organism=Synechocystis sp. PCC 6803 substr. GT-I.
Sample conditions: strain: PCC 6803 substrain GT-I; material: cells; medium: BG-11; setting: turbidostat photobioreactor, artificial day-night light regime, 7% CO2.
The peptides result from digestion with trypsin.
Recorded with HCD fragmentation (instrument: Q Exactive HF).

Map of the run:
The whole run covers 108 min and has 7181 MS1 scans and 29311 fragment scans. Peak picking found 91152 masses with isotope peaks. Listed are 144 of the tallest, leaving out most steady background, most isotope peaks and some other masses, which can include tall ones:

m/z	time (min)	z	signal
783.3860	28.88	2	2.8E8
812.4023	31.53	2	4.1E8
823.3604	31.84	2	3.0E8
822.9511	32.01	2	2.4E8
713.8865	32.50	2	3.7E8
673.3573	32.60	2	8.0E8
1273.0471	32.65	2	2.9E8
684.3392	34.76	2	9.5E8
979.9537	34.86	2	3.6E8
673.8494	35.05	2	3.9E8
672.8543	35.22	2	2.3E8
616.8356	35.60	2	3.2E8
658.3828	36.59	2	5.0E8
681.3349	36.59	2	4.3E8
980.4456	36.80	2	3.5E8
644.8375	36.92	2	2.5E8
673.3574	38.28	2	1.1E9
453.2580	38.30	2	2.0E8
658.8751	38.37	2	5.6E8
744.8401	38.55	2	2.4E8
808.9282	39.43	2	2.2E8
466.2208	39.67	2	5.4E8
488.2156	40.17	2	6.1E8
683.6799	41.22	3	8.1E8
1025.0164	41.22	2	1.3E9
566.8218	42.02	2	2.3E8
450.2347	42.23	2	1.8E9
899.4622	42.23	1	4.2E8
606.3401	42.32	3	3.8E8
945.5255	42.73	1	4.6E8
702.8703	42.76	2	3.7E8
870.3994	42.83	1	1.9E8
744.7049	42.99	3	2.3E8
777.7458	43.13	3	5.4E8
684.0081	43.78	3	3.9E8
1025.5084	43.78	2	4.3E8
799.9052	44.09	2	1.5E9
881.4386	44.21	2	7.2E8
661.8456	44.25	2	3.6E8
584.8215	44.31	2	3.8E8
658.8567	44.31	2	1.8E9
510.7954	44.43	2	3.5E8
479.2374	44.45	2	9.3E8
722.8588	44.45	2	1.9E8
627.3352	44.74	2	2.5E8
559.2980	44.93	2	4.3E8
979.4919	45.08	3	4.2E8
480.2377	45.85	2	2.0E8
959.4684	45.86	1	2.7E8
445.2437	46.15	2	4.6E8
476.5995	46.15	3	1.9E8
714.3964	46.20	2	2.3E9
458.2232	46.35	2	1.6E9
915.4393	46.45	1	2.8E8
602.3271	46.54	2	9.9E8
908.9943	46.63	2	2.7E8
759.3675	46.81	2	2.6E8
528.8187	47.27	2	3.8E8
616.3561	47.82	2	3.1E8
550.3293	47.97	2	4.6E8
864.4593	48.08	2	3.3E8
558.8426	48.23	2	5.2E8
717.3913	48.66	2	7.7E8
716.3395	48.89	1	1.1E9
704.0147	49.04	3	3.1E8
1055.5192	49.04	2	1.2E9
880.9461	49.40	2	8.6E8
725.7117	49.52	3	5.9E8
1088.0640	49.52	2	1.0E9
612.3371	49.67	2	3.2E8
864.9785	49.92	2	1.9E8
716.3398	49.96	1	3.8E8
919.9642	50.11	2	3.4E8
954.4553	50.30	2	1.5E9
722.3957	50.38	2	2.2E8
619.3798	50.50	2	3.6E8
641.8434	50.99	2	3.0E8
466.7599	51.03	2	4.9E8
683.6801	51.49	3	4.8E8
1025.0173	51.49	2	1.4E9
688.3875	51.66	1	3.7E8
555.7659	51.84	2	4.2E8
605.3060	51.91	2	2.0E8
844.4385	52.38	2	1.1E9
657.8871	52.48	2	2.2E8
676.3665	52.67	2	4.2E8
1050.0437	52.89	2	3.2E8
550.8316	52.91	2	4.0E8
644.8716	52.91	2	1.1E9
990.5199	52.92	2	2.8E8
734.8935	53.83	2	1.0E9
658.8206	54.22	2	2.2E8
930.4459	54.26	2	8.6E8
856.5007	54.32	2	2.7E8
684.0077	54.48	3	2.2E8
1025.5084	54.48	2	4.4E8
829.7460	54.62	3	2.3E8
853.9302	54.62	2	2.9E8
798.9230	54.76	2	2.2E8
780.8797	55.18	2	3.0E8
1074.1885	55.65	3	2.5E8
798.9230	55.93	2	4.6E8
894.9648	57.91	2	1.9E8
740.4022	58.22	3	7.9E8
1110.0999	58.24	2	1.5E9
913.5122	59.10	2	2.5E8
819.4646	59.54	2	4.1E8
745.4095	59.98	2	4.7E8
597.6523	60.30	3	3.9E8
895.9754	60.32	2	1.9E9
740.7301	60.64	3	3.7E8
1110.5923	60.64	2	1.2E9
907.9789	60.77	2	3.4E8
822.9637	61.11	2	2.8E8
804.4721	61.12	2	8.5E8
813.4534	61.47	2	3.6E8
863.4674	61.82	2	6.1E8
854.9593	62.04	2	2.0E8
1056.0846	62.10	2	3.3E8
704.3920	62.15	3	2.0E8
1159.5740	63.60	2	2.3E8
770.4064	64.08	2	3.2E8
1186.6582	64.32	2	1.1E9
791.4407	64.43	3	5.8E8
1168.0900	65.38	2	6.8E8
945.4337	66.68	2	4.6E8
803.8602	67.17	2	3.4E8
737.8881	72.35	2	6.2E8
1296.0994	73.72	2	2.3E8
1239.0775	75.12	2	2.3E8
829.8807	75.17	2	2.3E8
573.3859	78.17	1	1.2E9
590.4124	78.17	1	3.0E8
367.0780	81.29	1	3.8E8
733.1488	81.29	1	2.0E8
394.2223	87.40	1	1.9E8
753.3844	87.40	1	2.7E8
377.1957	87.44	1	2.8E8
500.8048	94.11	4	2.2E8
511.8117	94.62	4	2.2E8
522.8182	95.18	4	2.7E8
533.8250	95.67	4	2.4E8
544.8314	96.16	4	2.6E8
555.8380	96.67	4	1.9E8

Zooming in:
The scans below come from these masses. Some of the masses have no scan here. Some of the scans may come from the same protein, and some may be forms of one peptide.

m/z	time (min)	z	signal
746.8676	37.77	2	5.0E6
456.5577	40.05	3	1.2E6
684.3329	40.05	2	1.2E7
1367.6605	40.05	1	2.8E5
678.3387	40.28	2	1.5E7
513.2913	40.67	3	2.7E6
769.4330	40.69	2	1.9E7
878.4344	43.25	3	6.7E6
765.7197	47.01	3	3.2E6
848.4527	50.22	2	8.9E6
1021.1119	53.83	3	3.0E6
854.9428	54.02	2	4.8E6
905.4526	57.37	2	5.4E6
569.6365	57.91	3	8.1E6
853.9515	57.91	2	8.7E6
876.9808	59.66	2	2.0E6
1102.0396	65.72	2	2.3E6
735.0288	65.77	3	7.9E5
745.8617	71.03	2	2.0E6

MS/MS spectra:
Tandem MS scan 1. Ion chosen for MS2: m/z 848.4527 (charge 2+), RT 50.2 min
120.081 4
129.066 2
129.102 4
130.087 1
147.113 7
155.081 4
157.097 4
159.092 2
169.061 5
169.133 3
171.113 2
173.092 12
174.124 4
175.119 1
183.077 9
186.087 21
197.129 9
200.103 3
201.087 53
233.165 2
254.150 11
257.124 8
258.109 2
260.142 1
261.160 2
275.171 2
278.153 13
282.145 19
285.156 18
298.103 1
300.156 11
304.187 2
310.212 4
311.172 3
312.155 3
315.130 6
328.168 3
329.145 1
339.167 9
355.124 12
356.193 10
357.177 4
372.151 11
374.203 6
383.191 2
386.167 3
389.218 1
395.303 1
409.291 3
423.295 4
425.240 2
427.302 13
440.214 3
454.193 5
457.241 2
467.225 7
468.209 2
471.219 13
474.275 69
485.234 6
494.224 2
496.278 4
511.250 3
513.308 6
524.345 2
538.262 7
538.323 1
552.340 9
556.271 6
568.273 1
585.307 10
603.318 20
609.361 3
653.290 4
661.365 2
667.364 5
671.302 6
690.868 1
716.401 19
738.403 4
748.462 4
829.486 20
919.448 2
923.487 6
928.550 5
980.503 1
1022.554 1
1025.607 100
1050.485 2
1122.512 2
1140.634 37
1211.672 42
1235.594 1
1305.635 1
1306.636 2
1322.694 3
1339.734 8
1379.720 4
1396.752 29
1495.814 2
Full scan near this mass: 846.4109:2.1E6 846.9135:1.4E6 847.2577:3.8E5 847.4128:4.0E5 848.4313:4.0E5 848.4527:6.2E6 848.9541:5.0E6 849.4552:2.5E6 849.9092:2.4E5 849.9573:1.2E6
Fragment annotation: 129.102 y1-H2O, 130.087 y1-NH3, 147.113 y1, 157.097 VG internal, 169.133 PV-CO internal, 171.113 AV internal, 173.092 a2, 183.077 b2-H2O, 186.087 GQ internal, 197.129 PV internal, 200.103 QA internal, 201.087 b2, 257.124 GQA internal, 260.142 y2-H2O, 278.153 y2, 282.145 b3-H2O, 285.156 VGQ internal, 300.156 b3, 310.212 PVL internal, 312.155 DPV internal, 315.130 QAD internal, 328.168 PVM internal, 339.167 b4-H2O, 356.193 AVGQ internal, 357.177 b4, 372.151 GQAD internal, 383.191 ADPV internal, 423.295 PVLL internal, 425.240 DPVL internal, 457.241 a5, 467.225 b5-H2O, 468.209 b5-NH3, 474.275 y4, 485.234 b5, 513.308 y9^2+, 538.262 b6-H2O, 552.340 PVLLE internal, 556.271 b6, 585.307 y5-H2O, 603.318 y5, 653.290 b7-H2O, 661.365 y12-H2O^2+, 671.302 b7, 716.401 y6, 829.486 y7, 928.550 y8, 980.503 b10, 1025.607 y9, 1140.634 y10, 1211.672 y11, 1322.694 y12-NH3, 1339.734 y12, 1379.720 y13-NH3, 1396.752 y13, 1495.814 y14
Candidate: EAVGQADPVLLEPVMK
Confidence in the match: 99%
From: Elongation factor G 2 (fusB, P74228)

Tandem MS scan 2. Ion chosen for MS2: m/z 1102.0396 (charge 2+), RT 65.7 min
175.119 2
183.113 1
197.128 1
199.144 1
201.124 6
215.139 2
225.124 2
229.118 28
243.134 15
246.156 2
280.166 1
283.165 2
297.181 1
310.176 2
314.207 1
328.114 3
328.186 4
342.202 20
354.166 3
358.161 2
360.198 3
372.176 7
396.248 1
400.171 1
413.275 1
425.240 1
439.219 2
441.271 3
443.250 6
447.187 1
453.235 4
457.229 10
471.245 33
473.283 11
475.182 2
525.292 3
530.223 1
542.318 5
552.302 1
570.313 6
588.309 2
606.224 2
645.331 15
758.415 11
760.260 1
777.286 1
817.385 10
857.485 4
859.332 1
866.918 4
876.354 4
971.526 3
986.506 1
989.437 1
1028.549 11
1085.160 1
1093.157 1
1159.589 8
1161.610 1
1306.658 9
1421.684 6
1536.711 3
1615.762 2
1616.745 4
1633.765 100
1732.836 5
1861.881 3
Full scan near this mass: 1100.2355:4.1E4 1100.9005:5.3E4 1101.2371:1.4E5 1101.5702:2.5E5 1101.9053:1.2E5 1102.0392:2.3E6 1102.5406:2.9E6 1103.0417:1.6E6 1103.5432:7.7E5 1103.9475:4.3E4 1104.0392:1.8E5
Fragment annotation: 175.119 y1, 197.128 VP internal, 201.124 a2, 215.139 EI-CO internal, 225.124 EI-H2O internal, 229.118 b2, 243.134 EI internal, 246.156 y2, 314.207 a3, 328.114 PDD internal, 342.202 b3, 354.166 EIE-H2O internal, 360.198 y3, 372.176 EIE internal, 443.250 a4, 453.235 b4-H2O, 471.245 b4, 473.283 y4, 475.182 PDDF internal, 542.318 a5, 552.302 b5-H2O, 570.313 b5, 588.309 y5, 606.224 PDDFM internal, 645.331 y6, 758.415 y7, 817.385 y15^2+, 857.485 y8, 866.918 y16^2+, 971.526 y9, 1028.549 y10, 1159.589 y11, 1306.658 y12, 1421.684 y13, 1536.711 y14, 1615.762 b15, 1616.745 y15-NH3, 1633.765 y15, 1732.836 y16, 1861.881 y17
Candidate: VEIEVPDDFMGNVIGDLNAR
Confidence in the match: 99%
From: Elongation factor G 2 (fusB, P74228)

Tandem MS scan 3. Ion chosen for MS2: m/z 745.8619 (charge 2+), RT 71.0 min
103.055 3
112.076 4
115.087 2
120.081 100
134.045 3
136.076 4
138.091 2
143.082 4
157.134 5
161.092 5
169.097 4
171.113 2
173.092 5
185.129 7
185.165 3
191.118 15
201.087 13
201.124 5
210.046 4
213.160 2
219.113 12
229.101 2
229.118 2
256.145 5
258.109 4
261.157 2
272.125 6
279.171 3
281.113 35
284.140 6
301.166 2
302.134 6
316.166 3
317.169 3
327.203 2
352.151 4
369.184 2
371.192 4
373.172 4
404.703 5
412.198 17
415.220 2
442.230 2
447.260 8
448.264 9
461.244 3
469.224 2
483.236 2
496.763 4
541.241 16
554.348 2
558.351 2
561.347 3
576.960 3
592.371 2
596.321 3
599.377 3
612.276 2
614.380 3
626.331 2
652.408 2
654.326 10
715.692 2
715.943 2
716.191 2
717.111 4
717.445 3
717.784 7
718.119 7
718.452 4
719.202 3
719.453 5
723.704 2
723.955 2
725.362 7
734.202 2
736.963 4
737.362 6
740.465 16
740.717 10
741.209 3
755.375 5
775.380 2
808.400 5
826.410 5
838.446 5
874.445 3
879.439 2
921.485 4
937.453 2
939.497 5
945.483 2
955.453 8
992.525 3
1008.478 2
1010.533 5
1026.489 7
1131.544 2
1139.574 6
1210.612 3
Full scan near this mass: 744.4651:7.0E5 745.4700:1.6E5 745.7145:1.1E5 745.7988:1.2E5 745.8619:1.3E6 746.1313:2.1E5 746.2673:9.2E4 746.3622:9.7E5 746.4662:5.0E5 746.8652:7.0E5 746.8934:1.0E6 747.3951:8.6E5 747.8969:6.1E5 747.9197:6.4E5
Fragment annotation: 120.081 Imm-F, 134.045 y1, 157.134 a2, 185.129 b2, 272.125 AEA internal, 281.113 y2, 302.134 TAE internal, 352.151 y3, 371.192 QEL internal, 373.172 TAEA internal, 412.198 PWQ internal, 415.220 ELTA internal, 483.236 APWQ internal, 541.241 PWQE internal, 596.321 b5, 654.326 PWQEL internal, 725.362 b6, 755.375 PWQELT internal, 838.446 b7, 921.485 b8-H2O, 939.497 b8, 992.525 b9-H2O, 1010.533 b9, 1139.574 b10, 1210.612 b11
Candidate: LAPWQELTAEAFD
Confidence in the match: 99%
From: Putative OxPP cycle protein OpcA (opcA, P73720)

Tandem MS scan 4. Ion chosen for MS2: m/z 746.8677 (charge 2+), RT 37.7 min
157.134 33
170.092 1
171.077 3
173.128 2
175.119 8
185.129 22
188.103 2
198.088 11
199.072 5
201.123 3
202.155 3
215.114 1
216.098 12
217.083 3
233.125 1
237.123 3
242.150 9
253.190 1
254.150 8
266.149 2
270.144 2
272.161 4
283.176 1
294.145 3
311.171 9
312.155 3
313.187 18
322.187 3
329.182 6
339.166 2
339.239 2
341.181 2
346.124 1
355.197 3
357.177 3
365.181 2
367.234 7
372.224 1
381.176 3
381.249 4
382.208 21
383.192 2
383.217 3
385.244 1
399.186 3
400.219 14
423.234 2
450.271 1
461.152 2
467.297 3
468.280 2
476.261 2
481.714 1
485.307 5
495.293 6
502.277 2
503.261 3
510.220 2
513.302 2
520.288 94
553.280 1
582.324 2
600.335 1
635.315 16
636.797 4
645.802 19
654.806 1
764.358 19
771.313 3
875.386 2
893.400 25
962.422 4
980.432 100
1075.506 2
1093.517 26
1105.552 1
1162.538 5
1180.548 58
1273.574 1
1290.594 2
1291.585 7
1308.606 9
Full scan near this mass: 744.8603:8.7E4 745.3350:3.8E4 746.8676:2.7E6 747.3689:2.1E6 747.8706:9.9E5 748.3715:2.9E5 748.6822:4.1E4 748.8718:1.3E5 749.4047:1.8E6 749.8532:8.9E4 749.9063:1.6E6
Fragment annotation: 157.134 a2, 173.128 SL-CO internal, 175.119 y1, 185.129 b2, 188.103 QS-CO internal, 198.088 QS-H2O internal, 199.072 SE-H2O internal, 201.123 SL internal, 216.098 QS internal, 217.083 SE internal, 242.150 LQ internal, 311.171 LQS-H2O internal, 313.187 b3, 322.187 y2, 329.182 LQS internal, 346.124 SEE internal, 372.224 a4, 382.208 b4-H2O, 383.192 b4-NH3, 400.219 b4, 423.234 y3, 461.152 SEED internal, 481.714 y8-H2O^2+, 485.307 a5, 495.293 b5-H2O, 502.277 y4-H2O, 503.261 y4-NH3, 513.302 b5, 520.288 y4, 582.324 b6-H2O, 600.335 b6, 635.315 y5, 645.802 y11-H2O^2+, 654.806 y11^2+, 764.358 y6, 875.386 y7-H2O, 893.400 y7, 962.422 y8-H2O, 980.432 y8, 1075.506 y9-H2O, 1093.517 y9, 1162.538 y10-H2O, 1180.548 y10, 1290.594 y11-H2O, 1291.585 y11-NH3, 1308.606 y11
Candidate: ALQSLSEEDPTFR
Confidence in the match: 99%
From: Elongation factor G 2 (fusB, P74228)

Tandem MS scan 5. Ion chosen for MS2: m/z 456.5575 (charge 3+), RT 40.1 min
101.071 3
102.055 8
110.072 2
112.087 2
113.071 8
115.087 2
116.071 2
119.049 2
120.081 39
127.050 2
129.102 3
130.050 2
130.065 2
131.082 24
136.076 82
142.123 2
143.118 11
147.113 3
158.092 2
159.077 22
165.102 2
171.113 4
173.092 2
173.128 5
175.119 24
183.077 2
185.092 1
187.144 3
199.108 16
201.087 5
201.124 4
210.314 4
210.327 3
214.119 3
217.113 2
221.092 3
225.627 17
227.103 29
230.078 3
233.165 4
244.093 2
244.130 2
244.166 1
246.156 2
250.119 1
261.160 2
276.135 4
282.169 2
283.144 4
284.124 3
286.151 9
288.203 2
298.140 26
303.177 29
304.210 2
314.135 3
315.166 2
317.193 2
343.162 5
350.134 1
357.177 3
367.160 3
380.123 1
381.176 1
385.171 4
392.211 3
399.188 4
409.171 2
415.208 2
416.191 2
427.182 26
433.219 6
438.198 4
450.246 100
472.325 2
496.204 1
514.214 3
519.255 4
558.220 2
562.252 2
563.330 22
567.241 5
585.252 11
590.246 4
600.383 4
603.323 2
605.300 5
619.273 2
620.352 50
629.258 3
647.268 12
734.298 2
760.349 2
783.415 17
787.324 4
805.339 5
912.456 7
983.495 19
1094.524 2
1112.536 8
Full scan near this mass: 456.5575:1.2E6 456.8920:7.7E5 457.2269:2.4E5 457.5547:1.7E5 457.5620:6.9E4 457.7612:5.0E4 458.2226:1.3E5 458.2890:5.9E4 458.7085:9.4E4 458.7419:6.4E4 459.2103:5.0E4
Fragment annotation: 101.071 Imm-Q, 102.055 Imm-E, 112.087 Imm-R-NH3, 120.081 Imm-F, 131.082 a2, 136.076 Imm-Y, 143.118 GL-CO internal, 158.092 y1-NH3, 159.077 b2, 171.113 GL internal, 173.092 EA-CO internal, 175.119 y1, 183.077 EA-H2O internal, 185.092 SP internal, 199.108 PE-CO internal, 201.087 EA internal, 217.113 y3-NH3^2+, 221.092 YG internal, 225.627 y3^2+, 227.103 PE internal, 233.165 LF-CO internal, 261.160 LF internal, 276.135 FQ internal, 282.169 y4^2+, 286.151 y2-NH3, 298.140 PEA internal, 303.177 y2, 314.135 SPE internal, 350.134 EYG internal, 357.177 a4, 367.160 b4-H2O, 385.171 b4, 392.211 y6^2+, 427.182 PEAE internal, 433.219 y3-NH3, 438.198 b5-H2O, 450.246 y3, 563.330 y4, 567.241 b6-H2O, 585.252 b6, 590.246 PEAEY internal, 603.323 y5-NH3, 605.300 y10^2+, 620.352 y5, 647.268 PEAEYG internal, 783.415 y6, 787.324 b8-H2O, 805.339 b8, 912.456 y7, 983.495 y8, 1094.524 y9-H2O, 1112.536 y9
Candidate: ASPEAEYGLFQR
Confidence in the match: 99%
From: Putative OxPP cycle protein OpcA (opcA, P73720)

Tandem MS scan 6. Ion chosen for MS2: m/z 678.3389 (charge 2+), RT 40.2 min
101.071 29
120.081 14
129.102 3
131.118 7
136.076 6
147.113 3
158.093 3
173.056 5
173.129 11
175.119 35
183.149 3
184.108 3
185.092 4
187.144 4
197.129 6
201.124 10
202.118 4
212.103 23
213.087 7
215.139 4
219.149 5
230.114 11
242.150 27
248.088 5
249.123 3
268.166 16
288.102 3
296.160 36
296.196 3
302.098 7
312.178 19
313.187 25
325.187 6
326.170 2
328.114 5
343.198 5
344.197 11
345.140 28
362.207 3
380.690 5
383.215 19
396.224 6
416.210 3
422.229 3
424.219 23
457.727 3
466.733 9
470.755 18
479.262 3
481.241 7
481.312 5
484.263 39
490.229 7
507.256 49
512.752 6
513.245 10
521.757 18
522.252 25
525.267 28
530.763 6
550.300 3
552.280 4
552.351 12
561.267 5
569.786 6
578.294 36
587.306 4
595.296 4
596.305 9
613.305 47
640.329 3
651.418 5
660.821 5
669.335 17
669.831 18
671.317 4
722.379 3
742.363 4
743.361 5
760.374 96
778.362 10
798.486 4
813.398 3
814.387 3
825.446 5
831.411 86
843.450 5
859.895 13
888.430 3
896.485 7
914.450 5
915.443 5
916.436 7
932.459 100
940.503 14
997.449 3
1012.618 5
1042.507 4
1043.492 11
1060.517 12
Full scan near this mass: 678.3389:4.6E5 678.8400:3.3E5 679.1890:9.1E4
Fragment annotation: 101.071 Imm-Q, 120.081 Imm-F, 158.093 y1-NH3, 175.119 y1, 202.118 QT-CO internal, 212.103 QT-H2O internal, 230.114 QT internal, 242.150 LQ internal, 268.166 a3, 296.160 b3, 312.178 y2, 313.187 ALQ internal, 325.187 LQT-H2O internal, 343.198 LQT internal, 380.690 y6^2+, 383.215 y3, 396.224 a4, 416.210 y7^2+, 424.219 b4, 457.727 y8-H2O^2+, 466.733 y8^2+, 484.263 y4, 507.256 b5-H2O, 521.757 y9-H2O^2+, 522.252 y9-NH3^2+, 525.267 b5, 530.763 y9^2+, 578.294 b6-H2O, 587.306 y10^2+, 595.296 y5-H2O, 596.305 b6, 613.305 y5, 669.335 p-H2O^2+, 669.831 p-NH3^2+, 742.363 y6-H2O, 760.374 y6, 813.398 y7-H2O, 814.387 y7-NH3, 831.411 y7, 914.450 y8-H2O, 932.459 y8, 1042.507 y9-H2O, 1043.492 y9-NH3, 1060.517 y9
Candidate: [Gln->pyro-Glu]-QALQTAFETAHR
Confidence in the match: 99%
From: Putative OxPP cycle protein OpcA (opcA, P73720)

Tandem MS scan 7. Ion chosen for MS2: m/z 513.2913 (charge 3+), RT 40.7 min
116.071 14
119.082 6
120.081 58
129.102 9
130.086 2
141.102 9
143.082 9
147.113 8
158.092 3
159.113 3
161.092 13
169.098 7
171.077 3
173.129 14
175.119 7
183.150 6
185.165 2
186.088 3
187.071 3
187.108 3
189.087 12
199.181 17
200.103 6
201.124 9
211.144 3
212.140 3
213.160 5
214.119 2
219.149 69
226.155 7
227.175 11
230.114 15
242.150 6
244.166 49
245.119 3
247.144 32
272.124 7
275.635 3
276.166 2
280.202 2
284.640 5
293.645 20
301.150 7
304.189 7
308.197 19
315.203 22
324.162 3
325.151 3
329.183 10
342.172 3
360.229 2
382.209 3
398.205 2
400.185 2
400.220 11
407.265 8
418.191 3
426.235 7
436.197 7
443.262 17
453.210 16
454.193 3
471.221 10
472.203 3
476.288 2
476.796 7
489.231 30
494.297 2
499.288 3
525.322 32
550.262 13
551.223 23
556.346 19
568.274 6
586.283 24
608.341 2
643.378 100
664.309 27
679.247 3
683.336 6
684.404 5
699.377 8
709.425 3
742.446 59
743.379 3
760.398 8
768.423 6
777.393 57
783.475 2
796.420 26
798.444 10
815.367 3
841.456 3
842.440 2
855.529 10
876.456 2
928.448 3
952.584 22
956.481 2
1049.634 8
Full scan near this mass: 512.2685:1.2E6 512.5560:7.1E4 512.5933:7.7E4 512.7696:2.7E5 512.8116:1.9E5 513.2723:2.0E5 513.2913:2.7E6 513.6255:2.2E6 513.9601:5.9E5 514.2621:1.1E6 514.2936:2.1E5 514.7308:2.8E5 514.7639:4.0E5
Fragment annotation: 129.102 y1-H2O, 130.086 y1-NH3, 141.102 AP-CO internal, 147.113 y1, 159.113 VS-CO internal, 161.092 a2, 169.098 AP internal, 171.077 b2-H2O, 173.129 SL-CO internal, 183.150 PL-CO internal, 185.165 LV-CO internal, 187.108 VS internal, 189.087 b2, 200.103 QA internal, 201.124 SL internal, 211.144 PL internal, 213.160 LV internal, 226.155 y2-H2O, 230.114 TQ internal, 242.150 LQ internal, 244.166 y2, 272.124 b3-H2O, 301.150 TQA internal, 308.197 PPL internal, 315.203 y3, 329.183 SLQ internal, 398.205 TQAP internal, 400.185 b4-H2O, 400.220 SLQA internal, 407.265 PPLV internal, 418.191 b4, 426.235 y4-NH3, 443.262 y4, 471.221 b5-H2O, 472.203 b5-NH3, 476.796 y9^2+, 489.231 b5, 494.297 PPLVS internal, 525.322 y10^2+, 556.346 y5, 568.274 b6-H2O, 586.283 b6, 643.378 y6, 683.336 b7, 742.446 y7, 768.423 a8, 796.420 b8, 855.529 y8, 952.584 y9, 1049.634 y10
Candidate: STTQAPPLVSLQAPK
Confidence in the match: 99%
From: Putative OxPP cycle protein OpcA (opcA, P73720)

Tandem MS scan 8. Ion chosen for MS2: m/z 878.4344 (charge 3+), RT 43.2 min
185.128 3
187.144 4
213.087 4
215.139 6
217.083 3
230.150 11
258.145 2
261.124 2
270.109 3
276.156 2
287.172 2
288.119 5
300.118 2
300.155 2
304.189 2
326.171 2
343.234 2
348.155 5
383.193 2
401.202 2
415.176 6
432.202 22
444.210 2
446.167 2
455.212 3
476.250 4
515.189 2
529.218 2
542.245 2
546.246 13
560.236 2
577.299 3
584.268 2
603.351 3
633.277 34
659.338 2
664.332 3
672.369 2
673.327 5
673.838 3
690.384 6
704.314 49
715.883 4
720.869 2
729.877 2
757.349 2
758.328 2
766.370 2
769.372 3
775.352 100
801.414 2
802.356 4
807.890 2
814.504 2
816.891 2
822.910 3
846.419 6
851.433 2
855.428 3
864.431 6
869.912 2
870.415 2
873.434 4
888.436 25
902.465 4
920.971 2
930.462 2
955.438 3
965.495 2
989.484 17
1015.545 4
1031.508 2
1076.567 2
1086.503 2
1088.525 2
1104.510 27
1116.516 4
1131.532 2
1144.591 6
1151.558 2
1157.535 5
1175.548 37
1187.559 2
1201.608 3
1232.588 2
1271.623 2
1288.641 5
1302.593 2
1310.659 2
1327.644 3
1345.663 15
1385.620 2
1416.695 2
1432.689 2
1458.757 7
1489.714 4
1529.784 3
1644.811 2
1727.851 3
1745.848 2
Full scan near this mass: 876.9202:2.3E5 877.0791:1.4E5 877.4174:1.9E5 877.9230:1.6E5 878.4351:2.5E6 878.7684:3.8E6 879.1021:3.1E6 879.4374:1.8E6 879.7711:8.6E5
Fragment annotation: 185.128 IA internal, 187.144 a2, 213.087 PD internal, 215.139 b2, 217.083 DT internal, 230.150 TK internal, 258.145 SGI internal, 261.124 PY internal, 270.109 ADT-H2O internal, 288.119 ADT internal, 300.118 SPD internal, 300.155 LEG internal, 326.171 PDL internal, 343.234 b3, 348.155 PYS internal, 401.202 IADT internal, 415.176 y3-NH3, 432.202 y3, 455.212 PDLE internal, 476.250 KPYS internal, 529.218 y4-NH3, 546.246 y4, 560.236 PYSPD internal, 603.351 b5, 633.277 y5, 664.332 b13-H2O^2+, 672.369 b6-H2O, 690.384 b6, 704.314 y6, 720.869 b14-H2O^2+, 729.877 b14^2+, 758.328 y7-NH3, 775.352 y7, 822.910 b16^2+, 864.431 b17-H2O^2+, 873.434 b17^2+, 888.436 y8, 902.465 b8, 920.971 b18-H2O^2+, 965.495 b19^2+, 989.484 y9, 1015.545 b9, 1086.503 y10-H2O, 1104.510 y10, 1144.591 b10, 1157.535 y11-H2O, 1175.548 y11, 1201.608 b11, 1271.623 b12-NH3, 1288.641 b12, 1327.644 b13-H2O, 1345.663 b13, 1432.689 y14, 1458.757 b14, 1489.714 y15, 1529.784 b15, 1644.811 b16, 1727.851 b17-H2O, 1745.848 b17
Candidate: ITKPYSPDLEGSGIADTIAASNPC[Carbamidomethyl]R
Confidence in the match: 99%
From: Putative OxPP cycle protein OpcA (opcA, P73720)

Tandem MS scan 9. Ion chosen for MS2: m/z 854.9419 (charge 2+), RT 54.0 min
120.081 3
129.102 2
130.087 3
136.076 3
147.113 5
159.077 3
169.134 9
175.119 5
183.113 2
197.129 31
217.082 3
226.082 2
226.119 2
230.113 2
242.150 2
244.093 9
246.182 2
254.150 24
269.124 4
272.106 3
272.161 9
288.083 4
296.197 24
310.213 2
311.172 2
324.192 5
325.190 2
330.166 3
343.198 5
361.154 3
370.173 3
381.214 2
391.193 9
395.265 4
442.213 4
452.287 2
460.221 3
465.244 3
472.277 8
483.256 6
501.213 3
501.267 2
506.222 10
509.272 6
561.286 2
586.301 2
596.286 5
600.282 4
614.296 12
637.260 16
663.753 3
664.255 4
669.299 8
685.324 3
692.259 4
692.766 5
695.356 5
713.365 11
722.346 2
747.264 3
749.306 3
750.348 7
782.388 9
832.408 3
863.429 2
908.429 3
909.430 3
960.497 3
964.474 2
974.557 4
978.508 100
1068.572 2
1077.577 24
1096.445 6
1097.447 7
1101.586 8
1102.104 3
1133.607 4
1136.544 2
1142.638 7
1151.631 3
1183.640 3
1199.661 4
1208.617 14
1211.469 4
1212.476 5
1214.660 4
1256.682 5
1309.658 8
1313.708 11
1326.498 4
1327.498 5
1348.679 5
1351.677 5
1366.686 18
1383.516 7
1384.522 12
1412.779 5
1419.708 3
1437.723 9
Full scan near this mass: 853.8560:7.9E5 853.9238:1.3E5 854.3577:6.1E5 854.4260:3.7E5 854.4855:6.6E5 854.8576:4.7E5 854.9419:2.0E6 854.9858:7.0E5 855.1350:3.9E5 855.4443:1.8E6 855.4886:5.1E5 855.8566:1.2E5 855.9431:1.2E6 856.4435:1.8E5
Fragment annotation: 120.081 Imm-F, 129.102 y1-H2O, 130.087 y1-NH3, 147.113 y1, 159.077 b2, 169.134 VP-CO internal, 197.129 VP internal, 230.113 AGT internal, 242.150 IAG internal, 254.150 b3-H2O, 272.161 b3, 296.197 VPV internal, 310.213 PVL internal, 325.190 b4-H2O, 343.198 b4, 361.154 AGTM internal, 483.256 b6-H2O, 501.267 b6, 509.272 y5, 614.296 b7-H2O, 669.299 y6, 713.365 b8-H2O, 782.388 y7, 960.497 y9-H2O, 978.508 y9, 1077.577 y10, 1208.617 y11, 1309.658 y12, 1348.679 y13-H2O, 1366.686 y13, 1419.708 y14-H2O, 1437.723 y14
Candidate: GTIAGTMVPVLC[Carbamidomethyl]GSAFK
Confidence in the match: 99%
From: Elongation factor G 2 (fusB, P74228)

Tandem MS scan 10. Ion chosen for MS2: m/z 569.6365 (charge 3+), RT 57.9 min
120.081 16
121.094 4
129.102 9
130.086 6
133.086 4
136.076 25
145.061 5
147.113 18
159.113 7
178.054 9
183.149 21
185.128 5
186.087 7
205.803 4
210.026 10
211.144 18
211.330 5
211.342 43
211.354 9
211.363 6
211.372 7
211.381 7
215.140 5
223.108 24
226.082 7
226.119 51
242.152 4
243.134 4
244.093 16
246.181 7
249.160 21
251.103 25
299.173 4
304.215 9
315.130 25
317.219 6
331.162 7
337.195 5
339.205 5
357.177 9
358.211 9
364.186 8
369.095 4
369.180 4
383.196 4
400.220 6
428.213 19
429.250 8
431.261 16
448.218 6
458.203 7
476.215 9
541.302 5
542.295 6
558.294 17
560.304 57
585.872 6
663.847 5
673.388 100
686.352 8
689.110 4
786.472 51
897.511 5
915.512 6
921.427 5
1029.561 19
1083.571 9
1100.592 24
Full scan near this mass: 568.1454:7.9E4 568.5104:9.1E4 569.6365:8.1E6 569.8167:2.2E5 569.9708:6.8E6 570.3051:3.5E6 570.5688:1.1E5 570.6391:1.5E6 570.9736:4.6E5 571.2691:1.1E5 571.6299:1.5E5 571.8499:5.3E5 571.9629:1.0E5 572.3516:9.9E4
Fragment annotation: 129.102 y1-H2O, 130.086 y1-NH3, 136.076 Imm-Y, 145.061 b2, 147.113 y1, 159.113 y3^2+, 185.128 IA internal, 186.087 AN internal, 215.140 EL-CO internal, 223.108 SY-CO internal, 226.082 NE-H2O internal, 226.119 b3-H2O, 243.134 EL internal, 244.093 NE internal, 246.181 y2, 251.103 SY internal, 299.173 IAN internal, 315.130 ANE internal, 317.219 y3, 331.162 b4, 337.195 y6^2+, 357.177 NEL internal, 364.186 SYI internal, 428.213 IANE internal, 431.261 y4, 476.215 b5-H2O, 542.295 y5-H2O, 560.304 y5, 673.388 y6, 786.472 y7, 897.511 y8-H2O, 915.512 y8, 921.427 b9, 1029.561 y9, 1083.571 y10-NH3, 1100.592 y10
Candidate: GSVSYIANELLENAVK
Confidence in the match: 99%
From: Slr1658 protein (slr1658, P74659)

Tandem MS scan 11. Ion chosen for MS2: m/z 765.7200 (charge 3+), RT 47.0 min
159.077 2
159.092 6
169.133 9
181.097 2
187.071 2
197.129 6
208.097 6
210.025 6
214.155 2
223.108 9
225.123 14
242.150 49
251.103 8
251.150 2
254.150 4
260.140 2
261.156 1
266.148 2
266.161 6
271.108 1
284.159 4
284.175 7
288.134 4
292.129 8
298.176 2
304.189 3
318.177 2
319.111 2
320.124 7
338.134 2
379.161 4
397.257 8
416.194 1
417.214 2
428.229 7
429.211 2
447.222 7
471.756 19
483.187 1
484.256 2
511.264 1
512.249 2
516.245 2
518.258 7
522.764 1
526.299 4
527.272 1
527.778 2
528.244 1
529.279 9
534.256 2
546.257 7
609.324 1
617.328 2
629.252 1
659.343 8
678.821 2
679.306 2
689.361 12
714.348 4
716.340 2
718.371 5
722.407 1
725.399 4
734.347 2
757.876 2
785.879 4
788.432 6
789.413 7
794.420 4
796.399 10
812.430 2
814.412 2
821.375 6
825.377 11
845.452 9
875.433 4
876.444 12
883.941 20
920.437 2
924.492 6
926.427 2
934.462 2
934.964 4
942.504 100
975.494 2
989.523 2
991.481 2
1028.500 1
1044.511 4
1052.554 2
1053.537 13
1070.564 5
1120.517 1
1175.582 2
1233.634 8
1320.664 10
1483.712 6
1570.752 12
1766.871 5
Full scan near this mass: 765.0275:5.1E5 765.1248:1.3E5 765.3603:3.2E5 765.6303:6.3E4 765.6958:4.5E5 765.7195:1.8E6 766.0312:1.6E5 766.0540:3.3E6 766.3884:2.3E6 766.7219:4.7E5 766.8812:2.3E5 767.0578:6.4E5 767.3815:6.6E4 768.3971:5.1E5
Fragment annotation: 159.092 Imm-W, 169.133 PV-CO internal, 197.129 PV internal, 214.155 a2, 223.108 SY-CO internal, 225.123 b2-NH3, 242.150 b2, 251.103 SY internal, 251.150 IH internal, 254.150 PGV internal, 260.140 WT-CO internal, 266.148 PVS-H2O internal, 266.161 y2-H2O, 284.159 PVS internal, 284.175 y2, 288.134 WT internal, 292.129 YQ internal, 298.176 TPV internal, 320.124 SYS-H2O internal, 338.134 SYS internal, 379.161 SYQ internal, 397.257 y3, 416.194 QWT internal, 417.214 PGVY internal, 428.229 b3, 447.222 PVSY internal, 471.756 y8^2+, 484.256 WTPV internal, 511.264 b4-H2O, 512.249 b4-NH3, 526.299 y4, 527.272 y9-NH3^2+, 527.778 y9-NH3^2+ iso1, 529.279 b4, 534.256 PVSYS internal, 546.257 PGVYE internal, 659.343 PGVYEI internal, 689.361 y5, 725.399 b6, 785.879 y13^2+, 788.432 y6, 794.420 b7-H2O, 812.430 b7, 845.452 y7, 875.433 y15-NH3^2+, 883.941 y15^2+, 924.492 y8-H2O, 934.462 y16^2+, 934.964 y16^2+ iso1, 942.504 y8, 975.494 b8, 1044.511 b9-H2O, 1052.554 y9-H2O, 1053.537 y9-NH3, 1070.564 y9, 1233.634 y10, 1320.664 y11, 1483.712 y12, 1570.752 y13, 1766.871 y15
Candidate: LQWTPVSYSYQPGVYEIHK
Confidence in the match: 99%
From: Putative OxPP cycle protein OpcA (opcA, P73720)

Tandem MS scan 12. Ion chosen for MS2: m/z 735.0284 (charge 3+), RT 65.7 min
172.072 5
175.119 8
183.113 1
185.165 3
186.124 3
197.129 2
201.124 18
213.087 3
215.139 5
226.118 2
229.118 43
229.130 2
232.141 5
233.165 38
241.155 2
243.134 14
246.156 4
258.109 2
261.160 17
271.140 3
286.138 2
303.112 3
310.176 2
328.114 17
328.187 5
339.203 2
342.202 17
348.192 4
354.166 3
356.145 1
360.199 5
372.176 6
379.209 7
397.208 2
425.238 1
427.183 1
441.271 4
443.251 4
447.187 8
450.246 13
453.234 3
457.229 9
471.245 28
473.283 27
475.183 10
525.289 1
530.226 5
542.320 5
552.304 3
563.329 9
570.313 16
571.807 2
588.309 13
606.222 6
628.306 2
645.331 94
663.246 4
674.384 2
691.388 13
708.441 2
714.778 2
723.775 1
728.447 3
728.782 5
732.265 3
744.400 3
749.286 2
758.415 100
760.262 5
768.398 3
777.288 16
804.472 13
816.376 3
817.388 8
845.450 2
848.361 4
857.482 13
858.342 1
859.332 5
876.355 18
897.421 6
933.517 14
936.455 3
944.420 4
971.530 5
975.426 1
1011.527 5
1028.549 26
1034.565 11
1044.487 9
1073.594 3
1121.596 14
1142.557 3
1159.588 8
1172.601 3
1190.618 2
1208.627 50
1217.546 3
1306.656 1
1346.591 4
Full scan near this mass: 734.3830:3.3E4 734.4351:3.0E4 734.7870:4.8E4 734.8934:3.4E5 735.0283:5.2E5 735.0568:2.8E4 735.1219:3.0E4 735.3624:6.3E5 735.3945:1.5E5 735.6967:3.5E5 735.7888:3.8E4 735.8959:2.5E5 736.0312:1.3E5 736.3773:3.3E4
Same neutral mass as scan 2, at another charge and at about the same time. Shared peaks include that scan's y6, y7, y8, y9, y10, y11, y12 and y15^2+.
Fragment annotation: 172.072 GN internal, 175.119 y1, 197.129 VP internal, 201.124 a2, 213.087 PD internal, 215.139 EI-CO internal, 229.118 b2, 229.130 y2-NH3, 243.134 EI internal, 246.156 y2, 271.140 GNV internal, 286.138 IGD internal, 303.112 MGN internal, 328.114 PDD internal, 342.202 b3, 354.166 EIE-H2O internal, 360.199 y3, 372.176 EIE internal, 427.183 VPDD internal, 443.251 a4, 453.234 b4-H2O, 471.245 b4, 473.283 y4, 475.183 PDDF internal, 542.320 a5, 552.304 b5-H2O, 570.313 b5, 588.309 y5, 606.222 PDDFM internal, 628.306 y6-NH3, 645.331 y6, 663.246 PDDFMG internal, 758.415 y7, 817.388 y15^2+, 857.482 y8, 897.421 b8, 971.530 y9, 1011.527 y10-NH3, 1028.549 y10, 1044.487 b9, 1142.557 y11-NH3, 1159.588 y11, 1306.656 y12, 1346.591 b12
Candidate: VEIEVPDDFMGNVIGDLNAR
Confidence in the match: 99%
From: Elongation factor G 2 (fusB, P74228)
Probable second peptide in the scan: FLSSTELQIAFGR, charge 2, m/z 734.89; its peaks: 232.141 y2, 261.160 b2, 348.192 b3, 379.209 y3, 450.246 y4, 563.329 y5, 691.388 y6, 804.472 y7, 933.517 y8, 1034.565 y9, 1121.596 y10, 1208.627 y11

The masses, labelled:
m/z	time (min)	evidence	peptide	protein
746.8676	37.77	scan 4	ALQSLSEEDPTFR	fusB
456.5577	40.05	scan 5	ASPEAEYGLFQR	opcA
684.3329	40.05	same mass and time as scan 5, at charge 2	ASPEAEYGLFQR	opcA
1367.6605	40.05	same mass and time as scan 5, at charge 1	ASPEAEYGLFQR	opcA
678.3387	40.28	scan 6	[Gln->pyro-Glu]-QALQTAFETAHR	opcA
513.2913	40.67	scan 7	STTQAPPLVSLQAPK	opcA
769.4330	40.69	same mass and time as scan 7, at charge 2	STTQAPPLVSLQAPK	opcA
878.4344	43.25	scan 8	ITKPYSPDLEGSGIADTIAASNPC[Carbamidomethyl]R	opcA
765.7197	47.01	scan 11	LQWTPVSYSYQPGVYEIHK	opcA
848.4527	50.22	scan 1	EAVGQADPVLLEPVMK	fusB
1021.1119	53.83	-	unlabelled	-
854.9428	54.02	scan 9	GTIAGTMVPVLC[Carbamidomethyl]GSAFK	fusB
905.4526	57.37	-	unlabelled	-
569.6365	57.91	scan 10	GSVSYIANELLENAVK	Slr1658 protein (P74659)
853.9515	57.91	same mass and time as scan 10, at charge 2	GSVSYIANELLENAVK	Slr1658 protein (P74659)
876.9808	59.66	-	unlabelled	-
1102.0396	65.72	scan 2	VEIEVPDDFMGNVIGDLNAR	fusB
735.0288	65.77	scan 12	VEIEVPDDFMGNVIGDLNAR	fusB
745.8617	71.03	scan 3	LAPWQELTAEAFD	opcA

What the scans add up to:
- Scans 1, 2, 4, 9 and 12: 4 peptides of Elongation factor G 2 (fusB, P74228). These scans cover residues 247-263, 423-435 and 588-623 of its 691 residues.
- Scans 3, 5, 6, 7, 8 and 11: 6 peptides of Putative OxPP cycle protein OpcA (opcA, P73720). These scans cover residues 20-34, 124-135, 146-170, 240-251, 294-306 and 343-361 of its 475 residues.